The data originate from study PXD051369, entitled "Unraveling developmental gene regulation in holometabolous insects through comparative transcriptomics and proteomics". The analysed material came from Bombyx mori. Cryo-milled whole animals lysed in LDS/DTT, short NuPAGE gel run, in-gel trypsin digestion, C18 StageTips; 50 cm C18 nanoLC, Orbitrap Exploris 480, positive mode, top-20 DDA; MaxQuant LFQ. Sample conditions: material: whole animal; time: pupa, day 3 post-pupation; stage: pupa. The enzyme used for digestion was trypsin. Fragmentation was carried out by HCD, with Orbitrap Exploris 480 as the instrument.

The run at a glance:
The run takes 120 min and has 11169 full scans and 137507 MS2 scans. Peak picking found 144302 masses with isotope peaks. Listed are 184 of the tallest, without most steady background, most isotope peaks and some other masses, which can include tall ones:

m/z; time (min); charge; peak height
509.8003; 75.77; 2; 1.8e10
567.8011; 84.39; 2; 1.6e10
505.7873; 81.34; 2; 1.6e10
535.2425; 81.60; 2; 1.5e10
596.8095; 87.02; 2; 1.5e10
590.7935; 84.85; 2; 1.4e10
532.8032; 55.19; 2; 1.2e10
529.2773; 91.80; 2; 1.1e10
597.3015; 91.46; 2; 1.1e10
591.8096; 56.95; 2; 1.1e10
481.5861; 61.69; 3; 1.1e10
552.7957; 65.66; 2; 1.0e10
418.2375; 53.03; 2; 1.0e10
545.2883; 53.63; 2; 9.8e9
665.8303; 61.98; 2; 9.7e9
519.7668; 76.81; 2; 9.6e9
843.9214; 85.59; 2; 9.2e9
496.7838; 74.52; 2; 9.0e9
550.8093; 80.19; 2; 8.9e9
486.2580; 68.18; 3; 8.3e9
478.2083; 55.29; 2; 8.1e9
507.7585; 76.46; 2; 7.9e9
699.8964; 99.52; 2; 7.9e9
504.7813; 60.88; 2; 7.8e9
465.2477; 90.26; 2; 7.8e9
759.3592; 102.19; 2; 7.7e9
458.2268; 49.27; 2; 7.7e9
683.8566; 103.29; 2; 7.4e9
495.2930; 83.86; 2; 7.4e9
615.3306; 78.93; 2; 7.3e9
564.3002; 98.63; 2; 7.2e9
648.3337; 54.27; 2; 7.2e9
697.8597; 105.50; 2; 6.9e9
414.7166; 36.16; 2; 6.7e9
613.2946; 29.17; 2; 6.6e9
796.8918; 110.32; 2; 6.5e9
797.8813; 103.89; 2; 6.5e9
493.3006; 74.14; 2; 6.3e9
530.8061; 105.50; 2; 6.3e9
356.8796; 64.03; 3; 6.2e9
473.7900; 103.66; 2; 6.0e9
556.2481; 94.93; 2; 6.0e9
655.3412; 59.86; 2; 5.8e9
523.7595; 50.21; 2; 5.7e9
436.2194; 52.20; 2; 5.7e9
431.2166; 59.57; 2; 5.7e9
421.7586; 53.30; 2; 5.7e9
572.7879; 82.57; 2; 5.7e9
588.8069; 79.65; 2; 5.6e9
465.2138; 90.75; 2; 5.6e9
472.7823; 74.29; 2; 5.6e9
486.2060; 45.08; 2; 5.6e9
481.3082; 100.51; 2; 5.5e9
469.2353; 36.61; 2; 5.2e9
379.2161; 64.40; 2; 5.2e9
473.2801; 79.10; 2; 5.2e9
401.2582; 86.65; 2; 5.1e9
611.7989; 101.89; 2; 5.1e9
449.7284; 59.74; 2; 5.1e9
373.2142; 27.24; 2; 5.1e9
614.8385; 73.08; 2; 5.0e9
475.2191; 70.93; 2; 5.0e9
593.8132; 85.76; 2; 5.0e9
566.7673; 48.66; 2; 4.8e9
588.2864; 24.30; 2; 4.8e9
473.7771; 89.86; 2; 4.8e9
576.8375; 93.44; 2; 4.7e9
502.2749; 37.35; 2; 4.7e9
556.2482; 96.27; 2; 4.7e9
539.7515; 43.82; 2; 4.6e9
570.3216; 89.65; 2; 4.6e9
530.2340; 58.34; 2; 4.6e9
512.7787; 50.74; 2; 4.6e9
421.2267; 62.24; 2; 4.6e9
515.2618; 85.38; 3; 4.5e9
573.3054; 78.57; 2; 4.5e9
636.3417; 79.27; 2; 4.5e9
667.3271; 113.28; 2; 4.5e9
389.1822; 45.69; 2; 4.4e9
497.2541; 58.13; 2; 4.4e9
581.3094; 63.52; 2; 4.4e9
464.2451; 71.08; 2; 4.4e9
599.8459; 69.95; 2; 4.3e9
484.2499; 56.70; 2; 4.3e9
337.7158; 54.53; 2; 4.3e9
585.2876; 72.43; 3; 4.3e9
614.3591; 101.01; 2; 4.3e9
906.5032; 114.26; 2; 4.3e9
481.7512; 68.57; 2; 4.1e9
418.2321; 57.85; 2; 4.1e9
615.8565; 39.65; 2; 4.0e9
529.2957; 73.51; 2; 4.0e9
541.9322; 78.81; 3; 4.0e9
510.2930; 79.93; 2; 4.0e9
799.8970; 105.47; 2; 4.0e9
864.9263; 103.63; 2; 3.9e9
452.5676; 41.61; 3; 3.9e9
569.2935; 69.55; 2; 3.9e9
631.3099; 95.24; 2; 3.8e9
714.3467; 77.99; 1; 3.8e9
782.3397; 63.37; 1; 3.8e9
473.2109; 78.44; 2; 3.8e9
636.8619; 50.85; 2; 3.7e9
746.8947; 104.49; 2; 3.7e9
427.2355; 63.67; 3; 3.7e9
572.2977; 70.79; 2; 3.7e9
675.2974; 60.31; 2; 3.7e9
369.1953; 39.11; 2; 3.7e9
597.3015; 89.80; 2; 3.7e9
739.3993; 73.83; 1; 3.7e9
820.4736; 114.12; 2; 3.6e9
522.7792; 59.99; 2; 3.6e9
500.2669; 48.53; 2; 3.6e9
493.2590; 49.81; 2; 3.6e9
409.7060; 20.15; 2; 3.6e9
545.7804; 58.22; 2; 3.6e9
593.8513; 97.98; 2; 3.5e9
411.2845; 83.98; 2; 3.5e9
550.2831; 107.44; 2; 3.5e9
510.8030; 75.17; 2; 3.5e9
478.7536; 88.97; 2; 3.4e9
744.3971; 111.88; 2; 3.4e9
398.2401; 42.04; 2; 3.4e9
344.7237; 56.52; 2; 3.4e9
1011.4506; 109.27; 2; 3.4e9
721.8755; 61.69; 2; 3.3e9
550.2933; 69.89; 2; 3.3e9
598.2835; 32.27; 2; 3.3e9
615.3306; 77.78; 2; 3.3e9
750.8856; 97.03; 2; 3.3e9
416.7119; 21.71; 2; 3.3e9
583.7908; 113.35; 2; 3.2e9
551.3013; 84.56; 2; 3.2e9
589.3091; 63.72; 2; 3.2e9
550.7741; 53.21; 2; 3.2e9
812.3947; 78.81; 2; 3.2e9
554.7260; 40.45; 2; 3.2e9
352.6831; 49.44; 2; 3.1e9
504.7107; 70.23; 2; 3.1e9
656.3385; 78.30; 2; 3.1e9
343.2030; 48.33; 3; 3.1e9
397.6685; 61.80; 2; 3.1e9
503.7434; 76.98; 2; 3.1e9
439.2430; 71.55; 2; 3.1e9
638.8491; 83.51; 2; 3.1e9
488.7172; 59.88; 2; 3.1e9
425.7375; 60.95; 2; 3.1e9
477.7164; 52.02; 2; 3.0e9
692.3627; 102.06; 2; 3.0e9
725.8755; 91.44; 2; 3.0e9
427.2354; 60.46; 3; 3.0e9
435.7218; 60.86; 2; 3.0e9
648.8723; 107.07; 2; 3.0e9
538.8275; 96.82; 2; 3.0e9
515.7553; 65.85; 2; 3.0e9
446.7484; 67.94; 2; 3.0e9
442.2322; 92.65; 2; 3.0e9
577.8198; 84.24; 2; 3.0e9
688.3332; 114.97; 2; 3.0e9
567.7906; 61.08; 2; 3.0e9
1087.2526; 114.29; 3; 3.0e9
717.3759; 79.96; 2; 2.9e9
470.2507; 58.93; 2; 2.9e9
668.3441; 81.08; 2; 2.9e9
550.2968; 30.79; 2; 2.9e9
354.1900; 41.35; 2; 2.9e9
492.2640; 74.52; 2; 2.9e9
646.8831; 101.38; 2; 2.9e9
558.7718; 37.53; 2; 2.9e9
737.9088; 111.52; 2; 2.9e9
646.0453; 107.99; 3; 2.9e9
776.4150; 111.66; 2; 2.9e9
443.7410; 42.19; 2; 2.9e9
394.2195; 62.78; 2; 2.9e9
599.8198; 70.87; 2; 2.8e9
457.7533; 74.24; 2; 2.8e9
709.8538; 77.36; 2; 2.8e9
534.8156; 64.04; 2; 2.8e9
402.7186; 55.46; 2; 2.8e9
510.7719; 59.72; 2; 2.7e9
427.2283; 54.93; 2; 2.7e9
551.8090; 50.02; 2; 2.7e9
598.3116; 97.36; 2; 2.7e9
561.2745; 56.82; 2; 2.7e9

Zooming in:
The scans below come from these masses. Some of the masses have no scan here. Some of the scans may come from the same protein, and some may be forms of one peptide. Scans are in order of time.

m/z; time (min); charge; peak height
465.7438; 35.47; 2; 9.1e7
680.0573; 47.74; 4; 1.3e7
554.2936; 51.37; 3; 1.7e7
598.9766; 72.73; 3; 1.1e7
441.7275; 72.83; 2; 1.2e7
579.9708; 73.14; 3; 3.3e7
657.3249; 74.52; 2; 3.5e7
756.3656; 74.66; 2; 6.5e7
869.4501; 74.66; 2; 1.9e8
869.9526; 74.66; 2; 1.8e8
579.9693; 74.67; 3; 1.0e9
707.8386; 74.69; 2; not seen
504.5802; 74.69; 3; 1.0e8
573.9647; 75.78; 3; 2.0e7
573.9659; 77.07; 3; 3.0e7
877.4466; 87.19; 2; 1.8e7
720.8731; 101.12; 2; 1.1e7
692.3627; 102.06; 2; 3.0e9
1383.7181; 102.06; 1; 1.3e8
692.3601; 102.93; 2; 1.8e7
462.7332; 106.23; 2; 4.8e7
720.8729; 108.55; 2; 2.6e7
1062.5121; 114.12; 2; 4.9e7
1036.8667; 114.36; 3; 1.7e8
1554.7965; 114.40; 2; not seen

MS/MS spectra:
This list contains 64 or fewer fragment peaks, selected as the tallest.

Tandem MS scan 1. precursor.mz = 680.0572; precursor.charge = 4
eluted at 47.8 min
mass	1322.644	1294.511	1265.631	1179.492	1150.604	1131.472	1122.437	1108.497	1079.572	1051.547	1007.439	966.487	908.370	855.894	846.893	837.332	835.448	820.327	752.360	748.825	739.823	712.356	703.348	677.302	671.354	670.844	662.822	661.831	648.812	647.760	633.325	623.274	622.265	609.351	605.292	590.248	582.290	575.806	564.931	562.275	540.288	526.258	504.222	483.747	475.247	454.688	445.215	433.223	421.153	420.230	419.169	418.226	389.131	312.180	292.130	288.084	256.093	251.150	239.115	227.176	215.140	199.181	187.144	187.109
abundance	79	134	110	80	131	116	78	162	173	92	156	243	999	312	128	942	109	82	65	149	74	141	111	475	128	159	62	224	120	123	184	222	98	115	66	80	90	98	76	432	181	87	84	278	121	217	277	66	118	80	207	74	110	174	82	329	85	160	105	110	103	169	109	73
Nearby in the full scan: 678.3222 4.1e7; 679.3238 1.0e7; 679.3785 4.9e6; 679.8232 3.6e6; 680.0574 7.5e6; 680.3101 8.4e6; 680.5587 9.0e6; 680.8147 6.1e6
Annotated peaks: 312.180 is y2, 475.247 is y3, 562.275 is y4, 677.302 is y5, 837.332 is y6, 419.169 is y6²⁺, 908.370 is y7, 454.688 is y7²⁺, 1007.439 is y8, 504.222 is y8²⁺, 1179.492 is y10, 590.248 is y10²⁺, 1294.511 is y11, 647.760 is y11²⁺, 215.140 is b2, 609.351 is b5, 835.448 is b7, 418.226 is b7²⁺, 966.487 is b8, 483.747 is b8²⁺, 1079.572 is b9, 540.288 is b9²⁺, 1150.604 is b10, 575.806 is b10²⁺, 1265.631 is b11, 633.325 is b11²⁺, 1322.644 is b12, 661.831 is b12²⁺, 712.356 is b13²⁺, 855.894 is b16²⁺, 703.348 is b13-H2O²⁺, 846.893 is b16-H2O²⁺, 187.144 is a2, 239.115 is internal TH, 288.084 is internal N[+0.9840]GD, 389.131 is internal DGTN[+0.9840], 445.215 is internal EMIA
Candidate peptides: {"LTHTRPEMIADGTN[+0.9840]GDVAC[+57.0215]DSYHR": 0.99}

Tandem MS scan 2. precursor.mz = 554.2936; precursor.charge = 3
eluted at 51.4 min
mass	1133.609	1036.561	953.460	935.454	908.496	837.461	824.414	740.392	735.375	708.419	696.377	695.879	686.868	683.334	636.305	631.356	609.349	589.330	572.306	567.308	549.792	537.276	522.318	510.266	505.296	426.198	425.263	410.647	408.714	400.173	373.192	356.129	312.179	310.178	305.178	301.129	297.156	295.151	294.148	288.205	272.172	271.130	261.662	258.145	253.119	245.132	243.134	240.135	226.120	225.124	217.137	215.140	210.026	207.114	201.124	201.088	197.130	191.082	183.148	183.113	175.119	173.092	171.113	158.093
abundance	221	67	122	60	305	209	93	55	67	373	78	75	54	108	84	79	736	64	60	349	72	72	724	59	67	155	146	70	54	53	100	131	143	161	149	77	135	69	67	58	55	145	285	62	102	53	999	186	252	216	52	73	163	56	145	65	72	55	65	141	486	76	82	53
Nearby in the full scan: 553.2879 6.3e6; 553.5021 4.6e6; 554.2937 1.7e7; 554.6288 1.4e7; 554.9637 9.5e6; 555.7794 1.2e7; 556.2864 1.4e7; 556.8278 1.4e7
Annotated peaks: none made
Candidate peptides: unassigned

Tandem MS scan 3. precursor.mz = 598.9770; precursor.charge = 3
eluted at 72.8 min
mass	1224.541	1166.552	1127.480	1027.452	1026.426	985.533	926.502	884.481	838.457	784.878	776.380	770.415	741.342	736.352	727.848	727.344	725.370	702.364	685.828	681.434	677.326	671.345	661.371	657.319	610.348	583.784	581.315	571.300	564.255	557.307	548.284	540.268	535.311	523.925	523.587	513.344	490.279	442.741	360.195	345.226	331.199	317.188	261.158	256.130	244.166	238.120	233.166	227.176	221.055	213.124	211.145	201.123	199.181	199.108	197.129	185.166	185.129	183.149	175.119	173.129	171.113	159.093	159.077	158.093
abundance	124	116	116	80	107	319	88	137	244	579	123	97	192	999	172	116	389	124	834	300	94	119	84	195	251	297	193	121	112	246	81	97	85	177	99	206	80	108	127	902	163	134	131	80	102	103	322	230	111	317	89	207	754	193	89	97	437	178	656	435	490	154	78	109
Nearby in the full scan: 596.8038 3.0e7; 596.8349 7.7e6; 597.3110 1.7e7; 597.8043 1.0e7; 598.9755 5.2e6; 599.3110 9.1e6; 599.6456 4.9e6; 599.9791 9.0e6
Annotated peaks: 175.119 is y1, 345.226 is y3, 557.307 is y5, 671.345 is y6, 770.415 is y7, 540.268 is y9²⁺, 1166.552 is y10, 583.784 is y10²⁺, 657.319 is y11²⁺, 685.828 is y12²⁺, 736.352 is y13²⁺, 784.878 is y14²⁺, 523.587 is y14³⁺, 227.176 is b2, 158.093 is y1-NH3, 727.344 is y13-H2O²⁺, 199.181 is a2, 159.077 is internal TG, 171.113 is internal GI, 183.149 is internal LP-CO, 199.108 is internal PT, 211.145 is internal LP, 238.120 is internal PTG-H2O, 256.130 is internal PTG, 523.925 is y14³⁺ M+1, 727.848 is y13-H2O²⁺ M+1
Candidate peptides: {"ILPTGFSDH[+57.0215]VNPDGIR": 0.65, "ILPTGFSD[+57.0215]HVNPDGIR": 0.10}

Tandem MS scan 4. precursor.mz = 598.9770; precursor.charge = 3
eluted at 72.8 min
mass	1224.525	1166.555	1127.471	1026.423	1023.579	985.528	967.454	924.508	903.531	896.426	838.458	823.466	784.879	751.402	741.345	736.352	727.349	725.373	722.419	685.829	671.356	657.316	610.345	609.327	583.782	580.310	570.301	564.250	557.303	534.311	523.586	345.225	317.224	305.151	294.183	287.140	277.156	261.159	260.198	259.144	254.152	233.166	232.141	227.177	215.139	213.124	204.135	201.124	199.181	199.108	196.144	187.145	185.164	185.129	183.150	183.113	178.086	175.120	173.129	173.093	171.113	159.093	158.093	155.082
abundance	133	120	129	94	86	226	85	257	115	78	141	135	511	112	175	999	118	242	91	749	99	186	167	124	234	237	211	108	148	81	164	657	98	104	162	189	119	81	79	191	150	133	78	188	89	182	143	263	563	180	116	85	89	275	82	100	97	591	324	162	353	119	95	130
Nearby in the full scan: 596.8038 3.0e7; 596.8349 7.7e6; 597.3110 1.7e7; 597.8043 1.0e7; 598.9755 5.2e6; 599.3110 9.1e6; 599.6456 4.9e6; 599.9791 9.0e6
Annotated peaks: 175.120 is y1, 345.225 is y3, 557.303 is y5, 671.356 is y6, 1166.555 is y10, 583.782 is y10²⁺, 657.316 is y11²⁺, 685.829 is y12²⁺, 736.352 is y13²⁺, 784.879 is y14²⁺, 523.586 is y14³⁺, 227.177 is b2, 158.093 is y1-NH3, 727.349 is y13-H2O²⁺, 199.181 is a2, 171.113 is internal GI, 199.108 is internal PT
Candidate peptides: {"ILPTGFSDH[+57.0215]VNPDGIR": 0.65, "ILPTGFSD[+57.0215]HVNPDGIR": 0.10}

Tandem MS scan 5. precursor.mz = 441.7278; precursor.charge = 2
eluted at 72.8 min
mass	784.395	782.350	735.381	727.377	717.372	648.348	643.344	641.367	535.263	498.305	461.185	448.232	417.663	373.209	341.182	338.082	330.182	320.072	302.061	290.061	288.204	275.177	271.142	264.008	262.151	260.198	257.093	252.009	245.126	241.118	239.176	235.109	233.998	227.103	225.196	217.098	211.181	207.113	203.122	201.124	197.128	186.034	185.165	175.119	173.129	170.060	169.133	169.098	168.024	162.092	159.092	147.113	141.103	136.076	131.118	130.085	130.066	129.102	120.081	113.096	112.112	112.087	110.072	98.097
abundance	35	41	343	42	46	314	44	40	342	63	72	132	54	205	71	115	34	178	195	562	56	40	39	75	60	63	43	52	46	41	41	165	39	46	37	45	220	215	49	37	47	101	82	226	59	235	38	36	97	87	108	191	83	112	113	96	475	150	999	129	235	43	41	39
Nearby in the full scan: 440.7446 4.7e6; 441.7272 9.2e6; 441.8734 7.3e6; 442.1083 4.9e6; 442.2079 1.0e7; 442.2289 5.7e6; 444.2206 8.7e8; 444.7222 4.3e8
Annotated peaks: 175.119 is y1, 262.151 is y2, 448.232 is y3, 535.263 is y4, 648.348 is y5, 735.381 is y6, 235.109 is b2, 245.126 is y2-NH3, 717.372 is y6-H2O, 217.098 is b2-H2O, 330.182 is b3-H2O, 207.113 is a2, 112.087 is imm. R-NH3, 120.081 is imm. F, 159.092 is imm. W
Candidate peptides: {"FSLSWSR": 0.98}

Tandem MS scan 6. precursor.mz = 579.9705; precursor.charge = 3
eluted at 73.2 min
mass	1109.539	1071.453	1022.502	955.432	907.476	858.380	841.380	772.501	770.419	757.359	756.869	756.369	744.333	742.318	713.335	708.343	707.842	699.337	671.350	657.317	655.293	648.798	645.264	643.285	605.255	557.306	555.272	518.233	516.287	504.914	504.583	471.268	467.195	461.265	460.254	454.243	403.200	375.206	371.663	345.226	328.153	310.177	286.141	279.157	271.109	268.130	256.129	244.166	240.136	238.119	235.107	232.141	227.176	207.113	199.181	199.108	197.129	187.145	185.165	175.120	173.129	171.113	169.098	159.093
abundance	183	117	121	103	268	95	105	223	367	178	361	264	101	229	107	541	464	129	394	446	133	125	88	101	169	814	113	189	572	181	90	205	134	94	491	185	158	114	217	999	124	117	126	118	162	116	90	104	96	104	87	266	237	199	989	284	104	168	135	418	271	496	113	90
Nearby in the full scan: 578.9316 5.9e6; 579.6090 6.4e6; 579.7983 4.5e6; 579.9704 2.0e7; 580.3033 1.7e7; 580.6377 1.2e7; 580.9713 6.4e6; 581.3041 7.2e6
Annotated peaks: 175.120 is y1, 345.226 is y3, 460.254 is y4, 557.306 is y5, 279.157 is y5²⁺, 671.350 is y6, 770.419 is y7, 907.476 is y8, 454.243 is y8²⁺, 1022.502 is y9, 1109.539 is y10, 555.272 is y10²⁺, 657.317 is y12²⁺, 707.842 is y13²⁺, 756.369 is y14²⁺, 504.583 is y14³⁺, 227.176 is b2, 199.181 is a2, 171.113 is internal GI, 199.108 is internal PT, 207.113 is internal FS-CO, 235.107 is internal FS, 238.119 is internal PTG-H2O, 256.129 is internal PTG, 286.141 is internal DGI, 403.200 is internal PTGF, 605.255 is internal PTGFSD, 708.343 is y13²⁺ M+1, 756.869 is y14²⁺ M+1
Candidate peptides: {"ILPTGFSDHVNPDGIR": 0.99}

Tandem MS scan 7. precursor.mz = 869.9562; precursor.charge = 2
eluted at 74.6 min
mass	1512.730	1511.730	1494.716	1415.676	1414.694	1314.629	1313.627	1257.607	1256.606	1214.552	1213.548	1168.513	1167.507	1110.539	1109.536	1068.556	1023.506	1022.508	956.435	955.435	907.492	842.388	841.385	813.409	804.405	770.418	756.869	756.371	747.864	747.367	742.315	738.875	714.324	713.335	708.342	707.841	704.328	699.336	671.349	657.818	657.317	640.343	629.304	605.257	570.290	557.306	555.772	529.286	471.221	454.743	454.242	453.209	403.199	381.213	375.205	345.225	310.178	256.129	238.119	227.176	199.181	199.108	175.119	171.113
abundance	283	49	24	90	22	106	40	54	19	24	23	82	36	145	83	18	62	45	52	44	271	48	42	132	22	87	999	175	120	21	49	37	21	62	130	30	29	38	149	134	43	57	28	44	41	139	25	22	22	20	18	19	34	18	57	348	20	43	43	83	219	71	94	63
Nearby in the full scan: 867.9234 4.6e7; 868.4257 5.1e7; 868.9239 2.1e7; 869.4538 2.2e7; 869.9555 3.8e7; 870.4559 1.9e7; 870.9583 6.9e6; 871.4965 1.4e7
Annotated peaks: 175.119 is y1, 345.225 is y3, 557.306 is y5, 671.349 is y6, 770.418 is y7, 454.242 is y8²⁺, 1022.508 is y9, 1109.536 is y10, 1256.606 is y11, 1313.627 is y12, 657.317 is y12²⁺, 707.841 is y13²⁺, 1511.730 is y14, 756.371 is y14²⁺, 227.176 is b2, 747.367 is y14-H2O²⁺, 813.409 is b8-H2O, 199.181 is a2, 171.113 is internal GI, 199.108 is internal PT, 238.119 is internal PTG-H2O, 256.129 is internal PTG, 403.199 is internal PTGF, 605.257 is internal PTGFSD, 454.743 is y8²⁺ M+1, 657.818 is y12²⁺ M+1, 708.342 is y13²⁺ M+1, 747.864 is y14-H2O²⁺ M+1, 756.869 is y14²⁺ M+1, 1023.506 is y9 M+1, 1110.539 is y10 M+1, 1257.607 is y11 M+1, 1314.629 is y12 M+1, 1512.730 is y14 M+1
Candidate peptides: {"ILPTGFSDHVNPDGIR picked at isotope +1": 0.99}

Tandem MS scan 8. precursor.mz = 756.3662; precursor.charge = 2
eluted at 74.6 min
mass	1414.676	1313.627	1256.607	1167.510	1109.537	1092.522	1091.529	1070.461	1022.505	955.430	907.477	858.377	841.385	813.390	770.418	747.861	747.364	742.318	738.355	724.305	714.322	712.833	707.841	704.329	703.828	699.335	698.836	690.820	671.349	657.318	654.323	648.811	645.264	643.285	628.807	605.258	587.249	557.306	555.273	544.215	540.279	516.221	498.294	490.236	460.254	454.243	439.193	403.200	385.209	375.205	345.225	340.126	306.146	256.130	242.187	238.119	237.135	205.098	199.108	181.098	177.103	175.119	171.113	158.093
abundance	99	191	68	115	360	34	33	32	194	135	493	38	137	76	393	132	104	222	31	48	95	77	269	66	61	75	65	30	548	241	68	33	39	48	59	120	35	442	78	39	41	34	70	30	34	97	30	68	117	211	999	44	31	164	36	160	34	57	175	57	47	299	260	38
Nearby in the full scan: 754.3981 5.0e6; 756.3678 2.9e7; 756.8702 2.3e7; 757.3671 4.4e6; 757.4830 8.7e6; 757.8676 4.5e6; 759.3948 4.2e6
Relative to scan 6, this peptide measures about 226.17 Da lighter. Recurring here: scan 6's y7, y8, y8²⁺, y9, y10, y10²⁺, y12²⁺ and y13²⁺.
Annotated peaks: 175.119 is y1, 345.225 is y3, 460.254 is y4, 557.306 is y5, 671.349 is y6, 770.418 is y7, 907.477 is y8, 454.243 is y8²⁺, 1022.505 is y9, 1109.537 is y10, 555.273 is y10²⁺, 1256.607 is y11, 628.807 is y11²⁺, 1313.627 is y12, 657.318 is y12²⁺, 1414.676 is y13, 707.841 is y13²⁺, 199.108 is b2, 256.130 is b3, 403.200 is b4, 490.236 is b5, 605.258 is b6, 742.318 is b7, 841.385 is b8, 955.430 is b9, 1167.510 is b11, 158.093 is y1-NH3, 540.279 is y5-NH3, 654.323 is y6-NH3, 1091.529 is y10-H2O, 698.836 is y13-H2O²⁺, 699.335 is y13-NH3²⁺, 181.098 is b2-H2O, 238.119 is b3-H2O, 587.249 is b6-H2O, 724.305 is b7-H2O, 171.113 is a2, 375.205 is a4, 714.322 is a7, 813.390 is a8, 747.364 is p-H2O²⁺, 747.861 is p-NH3²⁺, 177.103 is internal GF-CO, 205.098 is internal GF, 237.135 is internal HV, 306.146 is internal TGF, 340.126 is internal SDH, 439.193 is internal SDHV, 1092.522 is y10-H2O M+1
Candidate peptides: {"PTGFSDHVNPDGIR": 0.99}

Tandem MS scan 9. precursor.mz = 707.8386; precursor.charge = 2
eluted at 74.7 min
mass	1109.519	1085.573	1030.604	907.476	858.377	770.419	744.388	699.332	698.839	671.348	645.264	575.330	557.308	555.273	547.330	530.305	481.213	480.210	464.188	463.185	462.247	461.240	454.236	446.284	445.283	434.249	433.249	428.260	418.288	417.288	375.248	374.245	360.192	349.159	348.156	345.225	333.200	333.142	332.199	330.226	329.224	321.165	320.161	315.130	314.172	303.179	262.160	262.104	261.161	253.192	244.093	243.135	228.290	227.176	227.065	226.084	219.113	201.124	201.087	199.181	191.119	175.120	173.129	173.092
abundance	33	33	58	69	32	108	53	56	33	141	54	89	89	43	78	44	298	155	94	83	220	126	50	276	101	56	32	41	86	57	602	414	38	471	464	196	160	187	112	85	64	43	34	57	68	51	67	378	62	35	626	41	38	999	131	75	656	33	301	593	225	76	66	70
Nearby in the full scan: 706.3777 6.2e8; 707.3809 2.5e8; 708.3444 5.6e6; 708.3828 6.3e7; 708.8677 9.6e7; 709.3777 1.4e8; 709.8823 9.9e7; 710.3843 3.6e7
Relative to scan 8, the neutral mass is about 97.06 Da lighter. Shared peaks include that scan's y1, y3, y5, y6, y7, y8 and y10²⁺. Shifted by that mass: that scan's b7 to 645.264 (b6 here), b9 to 858.377 (b8 here).
Annotated peaks: 175.120 is y1, 345.225 is y3, 557.308 is y5, 671.348 is y6, 770.419 is y7, 907.476 is y8, 555.273 is y10²⁺, 645.264 is b6, 858.377 is b8, 698.839 is p-H2O²⁺, 699.332 is p-NH3²⁺
Candidate peptides: {"TGFSDHVNPDGIR": 0.90}

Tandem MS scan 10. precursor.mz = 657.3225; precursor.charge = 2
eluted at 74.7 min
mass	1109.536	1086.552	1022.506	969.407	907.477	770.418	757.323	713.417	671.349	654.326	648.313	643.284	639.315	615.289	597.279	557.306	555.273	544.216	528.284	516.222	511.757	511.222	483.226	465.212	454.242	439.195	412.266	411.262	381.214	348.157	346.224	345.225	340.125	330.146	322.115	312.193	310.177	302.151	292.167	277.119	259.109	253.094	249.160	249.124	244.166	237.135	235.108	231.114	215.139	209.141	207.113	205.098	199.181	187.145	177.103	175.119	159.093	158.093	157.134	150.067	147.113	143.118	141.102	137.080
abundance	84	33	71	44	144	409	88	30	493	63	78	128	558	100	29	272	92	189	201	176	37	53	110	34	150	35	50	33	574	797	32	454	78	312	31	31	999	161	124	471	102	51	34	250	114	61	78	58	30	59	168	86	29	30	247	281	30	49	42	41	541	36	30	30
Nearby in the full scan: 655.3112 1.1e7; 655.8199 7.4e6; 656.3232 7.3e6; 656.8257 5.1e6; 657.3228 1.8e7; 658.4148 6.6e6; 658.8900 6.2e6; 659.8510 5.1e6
Against scan 9, the neutral mass is about 101.03 Da lighter. Recurring here: that scan's y1, y3, y5, y6, y7, y8 and y10²⁺.
Annotated peaks: 175.119 is y1, 345.225 is y3, 557.306 is y5, 671.349 is y6, 770.418 is y7, 907.477 is y8, 454.242 is y8²⁺, 1022.506 is y9, 511.757 is y9²⁺, 1109.536 is y10, 555.273 is y10²⁺, 205.098 is b2, 544.216 is b5, 643.284 is b6, 757.323 is b7, 969.407 is b9, 158.093 is y1-NH3, 654.326 is y6-NH3, 177.103 is a2, 516.222 is a5, 615.289 is a6, 648.313 is p-H2O²⁺, 322.115 is internal SDH-H2O, 340.125 is internal SDH, 439.195 is internal SDHV
Candidate peptides: {"GFSDHVNPDGIR": 0.90}

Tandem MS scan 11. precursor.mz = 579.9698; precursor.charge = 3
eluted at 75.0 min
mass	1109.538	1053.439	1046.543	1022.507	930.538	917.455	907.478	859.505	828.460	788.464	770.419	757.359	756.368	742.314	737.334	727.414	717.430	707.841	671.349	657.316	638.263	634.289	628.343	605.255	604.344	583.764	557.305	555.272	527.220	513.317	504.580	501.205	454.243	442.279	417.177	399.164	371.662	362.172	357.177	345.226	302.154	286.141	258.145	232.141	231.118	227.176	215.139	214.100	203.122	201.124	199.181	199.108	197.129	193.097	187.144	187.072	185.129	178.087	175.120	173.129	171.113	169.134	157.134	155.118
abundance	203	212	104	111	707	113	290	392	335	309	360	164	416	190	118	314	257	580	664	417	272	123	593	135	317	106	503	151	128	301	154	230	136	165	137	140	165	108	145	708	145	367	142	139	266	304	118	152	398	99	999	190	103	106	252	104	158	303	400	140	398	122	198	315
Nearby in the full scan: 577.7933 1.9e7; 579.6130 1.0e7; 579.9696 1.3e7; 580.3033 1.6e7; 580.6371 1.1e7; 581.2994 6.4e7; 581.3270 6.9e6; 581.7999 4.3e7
The same precursor as scan 6, but 2 min later. Shared peaks include scan 6's y8²⁺, y9, y10, y10²⁺, y12²⁺, y13²⁺, y14²⁺ and y14³⁺.
Annotated peaks: 175.120 is y1, 345.226 is y3, 557.305 is y5, 671.349 is y6, 770.419 is y7, 907.478 is y8, 454.243 is y8²⁺, 1022.507 is y9, 1109.538 is y10, 555.272 is y10²⁺, 657.316 is y12²⁺, 707.841 is y13²⁺, 756.368 is y14²⁺, 504.580 is y14³⁺, 227.176 is b2, 199.181 is a2, 286.141 is internal DGI, 605.255 is internal PTGFSD
Candidate peptides: {"ILPTGFSDHVNPDGIR": 0.99}

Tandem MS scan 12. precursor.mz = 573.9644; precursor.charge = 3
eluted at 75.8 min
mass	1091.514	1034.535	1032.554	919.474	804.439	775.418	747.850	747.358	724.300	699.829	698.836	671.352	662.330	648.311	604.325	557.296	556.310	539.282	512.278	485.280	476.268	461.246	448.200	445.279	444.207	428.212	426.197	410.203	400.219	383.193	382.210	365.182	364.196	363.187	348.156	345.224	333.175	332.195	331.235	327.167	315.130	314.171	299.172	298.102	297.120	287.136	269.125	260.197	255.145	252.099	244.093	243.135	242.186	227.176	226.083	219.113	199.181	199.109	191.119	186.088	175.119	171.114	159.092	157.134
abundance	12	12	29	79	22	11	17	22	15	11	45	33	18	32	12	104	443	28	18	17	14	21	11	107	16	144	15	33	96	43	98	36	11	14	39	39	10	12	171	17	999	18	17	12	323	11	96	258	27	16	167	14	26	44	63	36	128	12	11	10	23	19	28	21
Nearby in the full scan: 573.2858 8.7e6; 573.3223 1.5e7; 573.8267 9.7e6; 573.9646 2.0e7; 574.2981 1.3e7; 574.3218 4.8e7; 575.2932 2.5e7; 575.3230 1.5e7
Annotated peaks: 175.119 is y1, 345.224 is y3, 557.296 is y5, 671.352 is y6, 1091.514 is y10, 648.311 is y12²⁺, 698.836 is y13²⁺, 747.358 is y14²⁺, 227.176 is b2, 327.167 is y6-H2O²⁺, 199.181 is a2
Candidate peptides: {"ILPTGFSD[-18.0106]HVNPDGIR": 0.25, "ILPTGFS[-18.0106]DHVNPDGIR": 0.10}

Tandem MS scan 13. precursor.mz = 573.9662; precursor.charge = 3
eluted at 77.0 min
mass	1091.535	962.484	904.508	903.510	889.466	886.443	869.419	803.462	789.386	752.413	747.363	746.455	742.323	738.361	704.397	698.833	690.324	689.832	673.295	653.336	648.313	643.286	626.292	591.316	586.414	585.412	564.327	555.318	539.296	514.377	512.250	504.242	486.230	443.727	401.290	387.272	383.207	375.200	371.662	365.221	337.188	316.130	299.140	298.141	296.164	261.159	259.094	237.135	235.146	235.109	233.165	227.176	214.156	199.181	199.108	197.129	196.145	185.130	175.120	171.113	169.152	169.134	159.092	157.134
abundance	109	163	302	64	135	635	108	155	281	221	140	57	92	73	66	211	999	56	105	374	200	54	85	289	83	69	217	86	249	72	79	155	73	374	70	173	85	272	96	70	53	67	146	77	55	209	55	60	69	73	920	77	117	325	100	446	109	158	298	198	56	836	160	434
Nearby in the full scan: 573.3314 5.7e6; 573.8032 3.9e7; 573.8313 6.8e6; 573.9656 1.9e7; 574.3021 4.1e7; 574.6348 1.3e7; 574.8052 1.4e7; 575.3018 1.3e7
Compared with scan 11, this peptide measures about 18.01 Da lighter. The peaks in common include scan 11's b2 and y1. Moved by the same mass: scan 11's y5 to 539.296, y6 to 653.336, y7 to 752.413, y8 to 889.466, y10 to 1091.535.
Annotated peaks: 175.120 is y1, 539.296 is y5, 653.336 is y6, 752.413 is y7, 889.466 is y8, 1091.535 is y10, 648.313 is y12²⁺, 698.833 is y13²⁺, 747.363 is y14²⁺, 227.176 is b2, 689.832 is y13-H2O²⁺, 690.324 is y13-NH3²⁺, 738.361 is y14-H2O²⁺, 199.181 is a2
Candidate peptides: {"ILPTGFSDHVNPD[-18.0106]GIR": 0.85}

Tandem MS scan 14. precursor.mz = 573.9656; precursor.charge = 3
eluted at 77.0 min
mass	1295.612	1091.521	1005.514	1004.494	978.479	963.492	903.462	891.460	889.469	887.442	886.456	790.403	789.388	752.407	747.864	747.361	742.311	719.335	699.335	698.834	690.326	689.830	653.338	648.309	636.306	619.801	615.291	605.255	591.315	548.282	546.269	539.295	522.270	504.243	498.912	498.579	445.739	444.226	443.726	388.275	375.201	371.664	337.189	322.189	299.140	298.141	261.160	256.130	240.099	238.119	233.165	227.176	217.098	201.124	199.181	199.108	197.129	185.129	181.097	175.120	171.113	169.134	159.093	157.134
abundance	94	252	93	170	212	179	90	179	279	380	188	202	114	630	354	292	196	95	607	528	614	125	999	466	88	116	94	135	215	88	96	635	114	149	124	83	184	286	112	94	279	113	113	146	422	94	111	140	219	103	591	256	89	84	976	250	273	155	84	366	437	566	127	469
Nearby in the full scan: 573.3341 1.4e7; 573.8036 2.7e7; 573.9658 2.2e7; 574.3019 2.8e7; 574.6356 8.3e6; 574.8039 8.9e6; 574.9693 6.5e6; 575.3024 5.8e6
The same precursor as scan 13 and at about the same time. The peaks in common include that scan's y5, y6, y7, y8, y10, y12²⁺, y13²⁺ and y14²⁺.
Annotated peaks: 175.120 is y1, 539.295 is y5, 653.338 is y6, 752.407 is y7, 889.469 is y8, 1004.494 is y9, 1091.521 is y10, 546.269 is y10²⁺, 619.801 is y11²⁺, 1295.612 is y12, 648.309 is y12²⁺, 698.834 is y13²⁺, 747.361 is y14²⁺, 498.579 is y14³⁺, 227.176 is b2, 522.270 is y5-NH3, 636.306 is y6-NH3, 689.830 is y13-H2O²⁺, 690.326 is y13-NH3²⁺, 199.181 is a2, 171.113 is internal GI, 181.097 is internal PT-H2O, 199.108 is internal PT, 238.119 is internal PTG-H2O, 256.130 is internal PTG, 605.255 is internal PTGFSD, 498.912 is y14³⁺ M+1, 699.335 is y13²⁺ M+1, 747.864 is y14²⁺ M+1
Candidate peptides: {"ILPTGFSDHVNPD[-18.0106]GIR": 0.85}

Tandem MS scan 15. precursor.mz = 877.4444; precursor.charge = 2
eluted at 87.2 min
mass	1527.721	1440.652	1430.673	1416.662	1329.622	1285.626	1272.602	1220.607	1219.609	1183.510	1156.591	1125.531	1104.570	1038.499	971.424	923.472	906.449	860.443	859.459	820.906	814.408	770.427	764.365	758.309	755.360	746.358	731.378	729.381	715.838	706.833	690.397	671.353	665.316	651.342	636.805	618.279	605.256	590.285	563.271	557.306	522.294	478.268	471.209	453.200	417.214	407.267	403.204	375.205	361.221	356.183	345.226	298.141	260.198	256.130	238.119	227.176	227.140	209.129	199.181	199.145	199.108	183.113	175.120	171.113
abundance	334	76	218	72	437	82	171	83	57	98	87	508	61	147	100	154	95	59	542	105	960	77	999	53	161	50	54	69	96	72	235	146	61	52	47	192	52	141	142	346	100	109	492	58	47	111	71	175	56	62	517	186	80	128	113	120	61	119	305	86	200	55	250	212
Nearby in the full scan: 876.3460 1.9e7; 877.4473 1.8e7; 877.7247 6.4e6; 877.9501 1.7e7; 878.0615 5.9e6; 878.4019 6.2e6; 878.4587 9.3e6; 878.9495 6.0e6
Against scan 6, the neutral mass is about 15.98 Da heavier. The peaks in common include scan 6's b2, y1, y3, y5 and y6. Moved by the same mass, divided by the ion's charge: scan 6's y8 to 923.472, y9 to 1038.499, y10 to 1125.531, y10²⁺ to 563.271, y12²⁺ to 665.316.
Annotated peaks: 175.120 is y1, 345.226 is y3, 557.306 is y5, 671.353 is y6, 923.472 is y8, 1038.499 is y9, 1125.531 is y10, 563.271 is y10²⁺, 1272.602 is y11, 636.805 is y11²⁺, 1329.622 is y12, 665.316 is y12²⁺, 1430.673 is y13, 715.838 is y13²⁺, 1527.721 is y14, 764.365 is y14²⁺, 820.906 is y15²⁺, 227.176 is b2, 906.449 is y8-NH3, 706.833 is y13-H2O²⁺, 755.360 is y14-H2O²⁺, 407.267 is b4-H2O, 199.181 is a2, 171.113 is internal GI, 199.108 is internal PT, 238.119 is internal PTG-H2O, 256.130 is internal PTG, 605.256 is internal PTGFSD
Candidate peptides: {"ILPTGFSDH[+15.9949]VNPDGIR": 0.75}

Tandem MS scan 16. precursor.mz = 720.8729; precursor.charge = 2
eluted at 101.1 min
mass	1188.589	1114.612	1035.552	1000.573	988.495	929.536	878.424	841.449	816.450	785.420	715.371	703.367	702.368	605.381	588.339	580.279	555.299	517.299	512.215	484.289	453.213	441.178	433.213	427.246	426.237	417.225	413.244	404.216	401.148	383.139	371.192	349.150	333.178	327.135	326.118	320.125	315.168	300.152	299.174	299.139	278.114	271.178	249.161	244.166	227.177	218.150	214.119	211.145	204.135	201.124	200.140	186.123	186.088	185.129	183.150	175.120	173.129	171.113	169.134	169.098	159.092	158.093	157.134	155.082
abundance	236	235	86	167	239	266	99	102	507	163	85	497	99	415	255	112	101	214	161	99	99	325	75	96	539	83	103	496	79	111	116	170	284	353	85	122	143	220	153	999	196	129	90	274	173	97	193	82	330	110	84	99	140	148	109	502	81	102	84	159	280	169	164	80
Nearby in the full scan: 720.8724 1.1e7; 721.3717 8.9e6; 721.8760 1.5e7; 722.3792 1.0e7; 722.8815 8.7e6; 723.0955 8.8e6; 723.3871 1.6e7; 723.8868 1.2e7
Annotated peaks: 204.135 is y1, 333.178 is y2, 404.216 is y3, 517.299 is y4, 588.339 is y5, 703.367 is y6, 816.450 is y7, 929.536 is y8, 1000.573 is y9, 1114.612 is y10, 327.135 is b2, 441.178 is b3, 512.215 is b4, 186.123 is y1-H2O, 315.168 is y2-H2O, 299.139 is a2, 157.134 is internal AL-CO, 158.093 is internal NA-CO, 185.129 is internal AL, 186.088 is internal NA, 227.177 is internal LL, 278.114 is internal YN, 299.174 is internal NAL, 349.150 is internal YNA, 371.192 is internal DALA, 413.244 is internal ALLD
Candidate peptides: {"YYNALLDALAEK[+57.0215]": 0.75}

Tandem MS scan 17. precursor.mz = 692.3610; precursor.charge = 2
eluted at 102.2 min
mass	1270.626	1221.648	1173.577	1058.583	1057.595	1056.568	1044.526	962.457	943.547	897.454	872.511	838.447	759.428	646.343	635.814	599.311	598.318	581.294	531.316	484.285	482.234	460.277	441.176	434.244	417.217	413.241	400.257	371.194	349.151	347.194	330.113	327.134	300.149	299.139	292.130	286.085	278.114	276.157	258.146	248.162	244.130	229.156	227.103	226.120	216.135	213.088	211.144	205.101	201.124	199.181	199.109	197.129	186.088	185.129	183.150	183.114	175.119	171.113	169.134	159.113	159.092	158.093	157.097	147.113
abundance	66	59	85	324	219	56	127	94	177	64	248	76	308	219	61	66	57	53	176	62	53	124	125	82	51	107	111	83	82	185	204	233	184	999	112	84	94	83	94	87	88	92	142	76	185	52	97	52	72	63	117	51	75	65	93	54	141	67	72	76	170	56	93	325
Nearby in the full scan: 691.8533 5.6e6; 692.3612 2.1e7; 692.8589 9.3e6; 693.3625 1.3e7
Annotated peaks: 147.113 is y1, 276.157 is y2, 347.194 is y3, 460.277 is y4, 531.316 is y5, 646.343 is y6, 759.428 is y7, 872.511 is y8, 943.547 is y9, 1057.595 is y10, 327.134 is b2, 441.176 is b3, 258.146 is y2-H2O, 299.139 is a2, 158.093 is internal NA-CO, 185.129 is internal AL, 186.088 is internal NA, 278.114 is internal YN, 349.151 is internal YNA, 371.194 is internal DALA, 413.241 is internal ALLD
Candidate peptides: {"YYNALLDALAEK": 0.99}

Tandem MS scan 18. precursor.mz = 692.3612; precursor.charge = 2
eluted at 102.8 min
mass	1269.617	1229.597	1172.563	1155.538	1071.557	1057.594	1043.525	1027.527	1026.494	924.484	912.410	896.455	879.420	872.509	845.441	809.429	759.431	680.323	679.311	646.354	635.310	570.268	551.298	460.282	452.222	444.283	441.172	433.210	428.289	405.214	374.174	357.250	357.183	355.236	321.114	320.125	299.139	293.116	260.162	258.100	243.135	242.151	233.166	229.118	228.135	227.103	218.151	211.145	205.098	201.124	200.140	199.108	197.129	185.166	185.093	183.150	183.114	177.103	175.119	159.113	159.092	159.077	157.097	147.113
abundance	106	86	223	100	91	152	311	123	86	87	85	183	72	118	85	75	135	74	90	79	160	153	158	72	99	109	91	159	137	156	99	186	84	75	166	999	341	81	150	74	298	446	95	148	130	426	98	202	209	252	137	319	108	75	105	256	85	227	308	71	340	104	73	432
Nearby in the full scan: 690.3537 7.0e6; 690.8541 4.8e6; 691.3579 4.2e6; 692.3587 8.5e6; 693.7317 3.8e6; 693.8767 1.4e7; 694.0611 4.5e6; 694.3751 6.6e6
Same precursor as scan 17. Shared peaks include that scan's b3, y1, y4, y7, y8 and y10.
Annotated peaks: 147.113 is y1, 460.282 is y4, 759.431 is y7, 872.509 is y8, 1057.594 is y10, 441.172 is b3, 299.139 is a2
Candidate peptides: {"YYNALLDALAEK": 0.85}

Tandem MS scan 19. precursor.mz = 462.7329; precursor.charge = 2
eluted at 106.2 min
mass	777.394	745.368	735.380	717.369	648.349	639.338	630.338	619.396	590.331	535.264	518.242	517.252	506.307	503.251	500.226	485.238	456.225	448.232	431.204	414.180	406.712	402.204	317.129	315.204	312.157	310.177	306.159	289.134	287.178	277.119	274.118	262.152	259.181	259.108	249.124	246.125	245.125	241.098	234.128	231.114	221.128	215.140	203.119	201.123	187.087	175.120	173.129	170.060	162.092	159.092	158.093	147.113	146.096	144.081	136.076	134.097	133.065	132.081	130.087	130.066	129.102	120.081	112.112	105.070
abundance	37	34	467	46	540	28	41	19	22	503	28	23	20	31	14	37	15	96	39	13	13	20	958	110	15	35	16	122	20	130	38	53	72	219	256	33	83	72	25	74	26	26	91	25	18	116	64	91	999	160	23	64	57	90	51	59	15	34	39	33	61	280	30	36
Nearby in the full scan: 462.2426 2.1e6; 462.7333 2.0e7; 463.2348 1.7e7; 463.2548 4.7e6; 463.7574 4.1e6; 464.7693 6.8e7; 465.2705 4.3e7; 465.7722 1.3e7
Compared with scan 5, the neutral mass is about 42.01 Da heavier. Shared peaks include scan 5's y1, y2, y3, y4, y5 and y6. Moved by the same mass: scan 5's b2 to 277.119.
Annotated peaks: 175.120 is y1, 262.152 is y2, 448.232 is y3, 535.264 is y4, 648.349 is y5, 735.380 is y6, 277.119 is b2, 158.093 is y1-NH3, 245.125 is y2-NH3, 431.204 is y3-NH3, 517.252 is y4-H2O, 518.242 is y4-NH3, 630.338 is y5-H2O, 717.369 is y6-H2O, 259.108 is b2-H2O, 162.092 is a1, 249.124 is a2, 173.129 is internal SL-CO, 201.123 is internal SL, 246.125 is internal SW-CO, 274.118 is internal SW, 120.081 is imm. F, 159.092 is imm. W
Candidate peptides: {"[+42.0106]-FSLSWSR": 0.85}

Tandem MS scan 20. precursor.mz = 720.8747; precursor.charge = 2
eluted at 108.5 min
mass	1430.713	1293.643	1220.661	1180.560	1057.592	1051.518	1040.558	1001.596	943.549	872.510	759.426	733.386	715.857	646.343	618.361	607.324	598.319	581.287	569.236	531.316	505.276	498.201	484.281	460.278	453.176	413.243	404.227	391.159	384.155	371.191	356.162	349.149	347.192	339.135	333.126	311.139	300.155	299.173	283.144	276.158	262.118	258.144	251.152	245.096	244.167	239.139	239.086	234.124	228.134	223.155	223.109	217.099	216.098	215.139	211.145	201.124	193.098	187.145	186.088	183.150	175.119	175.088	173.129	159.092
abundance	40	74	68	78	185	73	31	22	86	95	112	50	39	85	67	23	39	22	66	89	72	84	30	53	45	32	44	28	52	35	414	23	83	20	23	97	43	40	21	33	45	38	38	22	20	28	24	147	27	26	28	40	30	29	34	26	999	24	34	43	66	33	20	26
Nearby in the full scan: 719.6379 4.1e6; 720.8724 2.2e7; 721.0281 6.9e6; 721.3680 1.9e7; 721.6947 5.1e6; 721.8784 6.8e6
Compared with scan 18, the neutral mass is about 57.03 Da heavier. Shared peaks include scan 18's y4, y7, y8 and y10. Moved by the same mass: that scan's b3 to 498.201.
Annotated peaks: 276.158 is y2, 347.192 is y3, 460.278 is y4, 531.316 is y5, 646.343 is y6, 759.426 is y7, 872.510 is y8, 943.549 is y9, 1057.592 is y10, 1220.661 is y11, 384.155 is b2, 498.201 is b3, 569.236 is b4, 258.144 is y2-H2O, 1040.558 is y10-NH3, 193.098 is a1, 356.162 is a2, 186.088 is internal NA, 299.173 is internal NAL, 300.155 is internal LDA, 349.149 is internal YNA, 371.191 is internal DALA, 413.243 is internal ALLD
Candidate peptides: {"[+57.0215]-YYNALLDALAEK": 0.85}

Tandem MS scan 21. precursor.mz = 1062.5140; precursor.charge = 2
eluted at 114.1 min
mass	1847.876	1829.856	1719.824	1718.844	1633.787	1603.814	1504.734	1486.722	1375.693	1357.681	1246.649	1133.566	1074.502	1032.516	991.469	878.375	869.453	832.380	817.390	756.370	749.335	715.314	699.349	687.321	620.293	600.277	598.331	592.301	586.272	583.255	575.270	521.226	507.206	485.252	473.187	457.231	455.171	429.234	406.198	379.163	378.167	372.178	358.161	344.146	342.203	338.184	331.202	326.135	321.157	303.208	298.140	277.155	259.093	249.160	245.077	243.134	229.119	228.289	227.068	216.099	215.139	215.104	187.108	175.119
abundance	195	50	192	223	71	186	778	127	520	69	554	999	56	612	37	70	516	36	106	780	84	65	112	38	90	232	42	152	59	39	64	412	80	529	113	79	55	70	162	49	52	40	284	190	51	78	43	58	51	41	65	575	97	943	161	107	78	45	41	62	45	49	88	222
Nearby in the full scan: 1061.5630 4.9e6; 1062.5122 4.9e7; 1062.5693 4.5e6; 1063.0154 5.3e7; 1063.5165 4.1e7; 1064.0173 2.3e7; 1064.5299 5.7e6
Annotated peaks: 175.119 is y1, 338.184 is y2, 485.252 is y3, 600.277 is y4, 699.349 is y5, 756.370 is y6, 869.453 is y7, 1032.516 is y8, 1133.566 is y9, 1246.649 is y10, 1375.693 is y11, 1504.734 is y12, 1603.814 is y13, 1718.844 is y14, 1847.876 is y15, 277.155 is b2, 406.198 is b3, 521.226 is b4, 620.293 is b5, 749.335 is b6, 878.375 is b7, 991.469 is b8, 321.157 is y2-NH3, 583.255 is y4-NH3, 1357.681 is y11-H2O, 1486.722 is y12-H2O, 1829.856 is y15-H2O, 1074.502 is b9-H2O, 249.160 is a2, 592.301 is a5, 187.108 is internal DV-CO, 215.104 is internal DV, 215.139 is internal LT, 227.068 is internal ED-H2O, 229.119 is internal VE, 243.134 is internal LE, 245.077 is internal ED, 259.093 is internal EE, 326.135 is internal EDV-H2O, 344.146 is internal EDV, 358.161 is internal LED, 372.178 is internal EEL, 457.231 is internal LEDV, 473.187 is internal EDVE
Candidate peptides: {"YLEDVEELTYLGVDFYR": 0.99}

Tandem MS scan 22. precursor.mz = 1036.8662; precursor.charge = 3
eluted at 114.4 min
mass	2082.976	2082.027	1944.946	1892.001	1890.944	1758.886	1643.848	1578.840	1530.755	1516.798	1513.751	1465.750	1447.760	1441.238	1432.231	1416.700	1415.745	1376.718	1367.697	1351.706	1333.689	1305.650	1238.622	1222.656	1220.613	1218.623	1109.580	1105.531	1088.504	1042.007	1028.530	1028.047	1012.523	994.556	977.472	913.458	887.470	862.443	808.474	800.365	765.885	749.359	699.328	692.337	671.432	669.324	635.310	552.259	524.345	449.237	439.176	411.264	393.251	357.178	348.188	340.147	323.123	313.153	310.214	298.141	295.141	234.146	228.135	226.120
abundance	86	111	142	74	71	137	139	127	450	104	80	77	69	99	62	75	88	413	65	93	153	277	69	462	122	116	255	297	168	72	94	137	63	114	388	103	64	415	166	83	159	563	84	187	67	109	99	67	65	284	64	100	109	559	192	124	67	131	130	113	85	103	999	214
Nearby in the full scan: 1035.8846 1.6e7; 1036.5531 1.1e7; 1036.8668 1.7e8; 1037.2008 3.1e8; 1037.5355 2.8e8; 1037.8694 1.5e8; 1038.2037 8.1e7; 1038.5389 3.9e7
Annotated peaks: 234.146 is y2, 348.188 is y3, 449.237 is y4, 635.310 is y5, 692.337 is y6, 749.359 is y7, 862.443 is y8, 977.472 is y9, 1105.531 is y10, 1218.623 is y11, 1305.650 is y12, 1530.755 is y14, 765.885 is y14²⁺, 1643.848 is y15, 1758.886 is y16, 1944.946 is y17, 2082.027 is y18, 1376.718 is y24²⁺, 1441.238 is y25²⁺, 228.135 is b2, 357.178 is b3, 1465.750 is b12, 1578.840 is b13, 1088.504 is y10-NH3, 1416.700 is y13-NH3, 1513.751 is y14-NH3, 1367.697 is y24-H2O²⁺, 1432.231 is y25-H2O²⁺, 340.147 is b3-NH3, 1333.689 is b11-NH3, 1447.760 is b12-H2O, 226.120 is internal PQ, 295.141 is internal PQS-H2O, 310.214 is internal PLV, 313.153 is internal PQS, 411.264 is internal PLVT, 439.176 is internal HWD, 524.345 is internal PLVTL, 552.259 is internal HWDL, 669.324 is internal PQSLQD
Candidate peptides: {"NIEPLVTLFHWDLPQSLQDLGGWTNSK": 0.99}

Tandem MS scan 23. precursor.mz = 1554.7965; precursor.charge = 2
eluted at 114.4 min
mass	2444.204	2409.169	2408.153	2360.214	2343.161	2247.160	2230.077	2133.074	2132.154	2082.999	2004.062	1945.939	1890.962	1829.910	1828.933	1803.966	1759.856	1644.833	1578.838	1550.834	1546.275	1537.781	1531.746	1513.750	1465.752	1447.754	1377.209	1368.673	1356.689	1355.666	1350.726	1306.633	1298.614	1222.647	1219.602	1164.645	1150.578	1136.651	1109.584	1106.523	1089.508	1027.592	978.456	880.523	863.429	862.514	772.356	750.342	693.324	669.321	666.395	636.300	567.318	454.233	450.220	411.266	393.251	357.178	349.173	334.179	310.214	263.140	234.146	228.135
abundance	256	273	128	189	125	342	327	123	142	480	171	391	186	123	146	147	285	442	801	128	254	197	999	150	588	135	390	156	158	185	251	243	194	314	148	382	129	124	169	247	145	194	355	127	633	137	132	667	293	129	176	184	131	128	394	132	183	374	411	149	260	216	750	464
The same neutral mass as scan 22, at another charge and at about the same time. The peaks in common include scan 22's b2, b3, b12, b13 and y2.
Annotated peaks: 234.146 is y2, 228.135 is b2, 357.178 is b3, 454.233 is b4, 567.318 is b5, 666.395 is b6, 880.523 is b8, 1027.592 is b9, 1164.645 is b10, 1350.726 is b11, 1465.752 is b12, 1578.838 is b13, 1803.966 is b15, 1890.962 is b16, 2004.062 is b17, 2132.154 is b18, 2247.160 is b19, 2360.214 is b20, 1513.750 is y14-NH3, 1106.523 is y19-NH3²⁺, 862.514 is b8-H2O, 1447.754 is b12-H2O, 1136.651 is a10, 1550.834 is a13, 1546.275 is p-NH3²⁺, 310.214 is internal PLV, 669.321 is internal PQSLQD
Candidate peptides: {"NIEPLVTLFHWDLPQSLQDLGGWTNSK": 0.99}

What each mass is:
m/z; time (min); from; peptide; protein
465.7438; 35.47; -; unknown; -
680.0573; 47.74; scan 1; LTHTRPEMIADGTN[+0.9840]GDVAC[+57.0215]DSYHR; beta-glucosidase (Q86D78)
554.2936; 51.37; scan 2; unknown; -
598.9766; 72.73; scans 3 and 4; ILPTGFSDH[+57.0215]VNPDGIR (uncertain); beta-glucosidase (Q86D78), if the peptide is right
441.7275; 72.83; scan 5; FSLSWSR; beta-glucosidase (Q86D78)
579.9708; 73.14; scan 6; ILPTGFSDHVNPDGIR; beta-glucosidase (Q86D78)
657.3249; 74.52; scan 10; GFSDHVNPDGIR; beta-glucosidase (Q86D78)
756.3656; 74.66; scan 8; PTGFSDHVNPDGIR; beta-glucosidase (Q86D78)
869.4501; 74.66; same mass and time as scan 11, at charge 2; ILPTGFSDHVNPDGIR; beta-glucosidase (Q86D78)
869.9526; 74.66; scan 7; ILPTGFSDHVNPDGIR picked at isotope +1; beta-glucosidase (Q86D78)
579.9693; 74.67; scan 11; ILPTGFSDHVNPDGIR; beta-glucosidase (Q86D78)
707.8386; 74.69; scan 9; TGFSDHVNPDGIR; beta-glucosidase (Q86D78)
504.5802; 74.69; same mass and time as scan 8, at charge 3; PTGFSDHVNPDGIR; beta-glucosidase (Q86D78)
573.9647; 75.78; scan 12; ILPTGFSD[-18.0106]HVNPDGIR (only a guess); beta-glucosidase (Q86D78), if the peptide is right
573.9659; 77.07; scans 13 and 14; ILPTGFSDHVNPD[-18.0106]GIR; beta-glucosidase (Q86D78)
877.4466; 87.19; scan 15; ILPTGFSDH[+15.9949]VNPDGIR (uncertain); beta-glucosidase (Q86D78), if the peptide is right
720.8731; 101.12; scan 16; YYNALLDALAEK[+57.0215] (uncertain); beta-glucosidase (Q86D78), if the peptide is right
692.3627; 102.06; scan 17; YYNALLDALAEK; beta-glucosidase (Q86D78)
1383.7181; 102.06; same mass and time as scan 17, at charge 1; YYNALLDALAEK; beta-glucosidase (Q86D78)
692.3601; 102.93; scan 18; YYNALLDALAEK; beta-glucosidase (Q86D78)
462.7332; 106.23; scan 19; [+42.0106]-FSLSWSR; beta-glucosidase (Q86D78)
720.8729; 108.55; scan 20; [+57.0215]-YYNALLDALAEK; beta-glucosidase (Q86D78)
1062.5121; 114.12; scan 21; YLEDVEELTYLGVDFYR; beta-glucosidase (Q86D78)
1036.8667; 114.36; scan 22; NIEPLVTLFHWDLPQSLQDLGGWTNSK; beta-glucosidase (Q86D78)
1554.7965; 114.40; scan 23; NIEPLVTLFHWDLPQSLQDLGGWTNSK; beta-glucosidase (Q86D78)

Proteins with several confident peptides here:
- Scans 1, 5, 6, 7, 8, 9, 10, 11, 13, 14, 17, 18, 19, 20, 21, 22 and 23: 9 peptides of beta-glucosidase (692627, Q86D78). These scans cover residues 55-157 of its 491 residues. Scans 3, 4, 12, 15 and 16 may belong here too.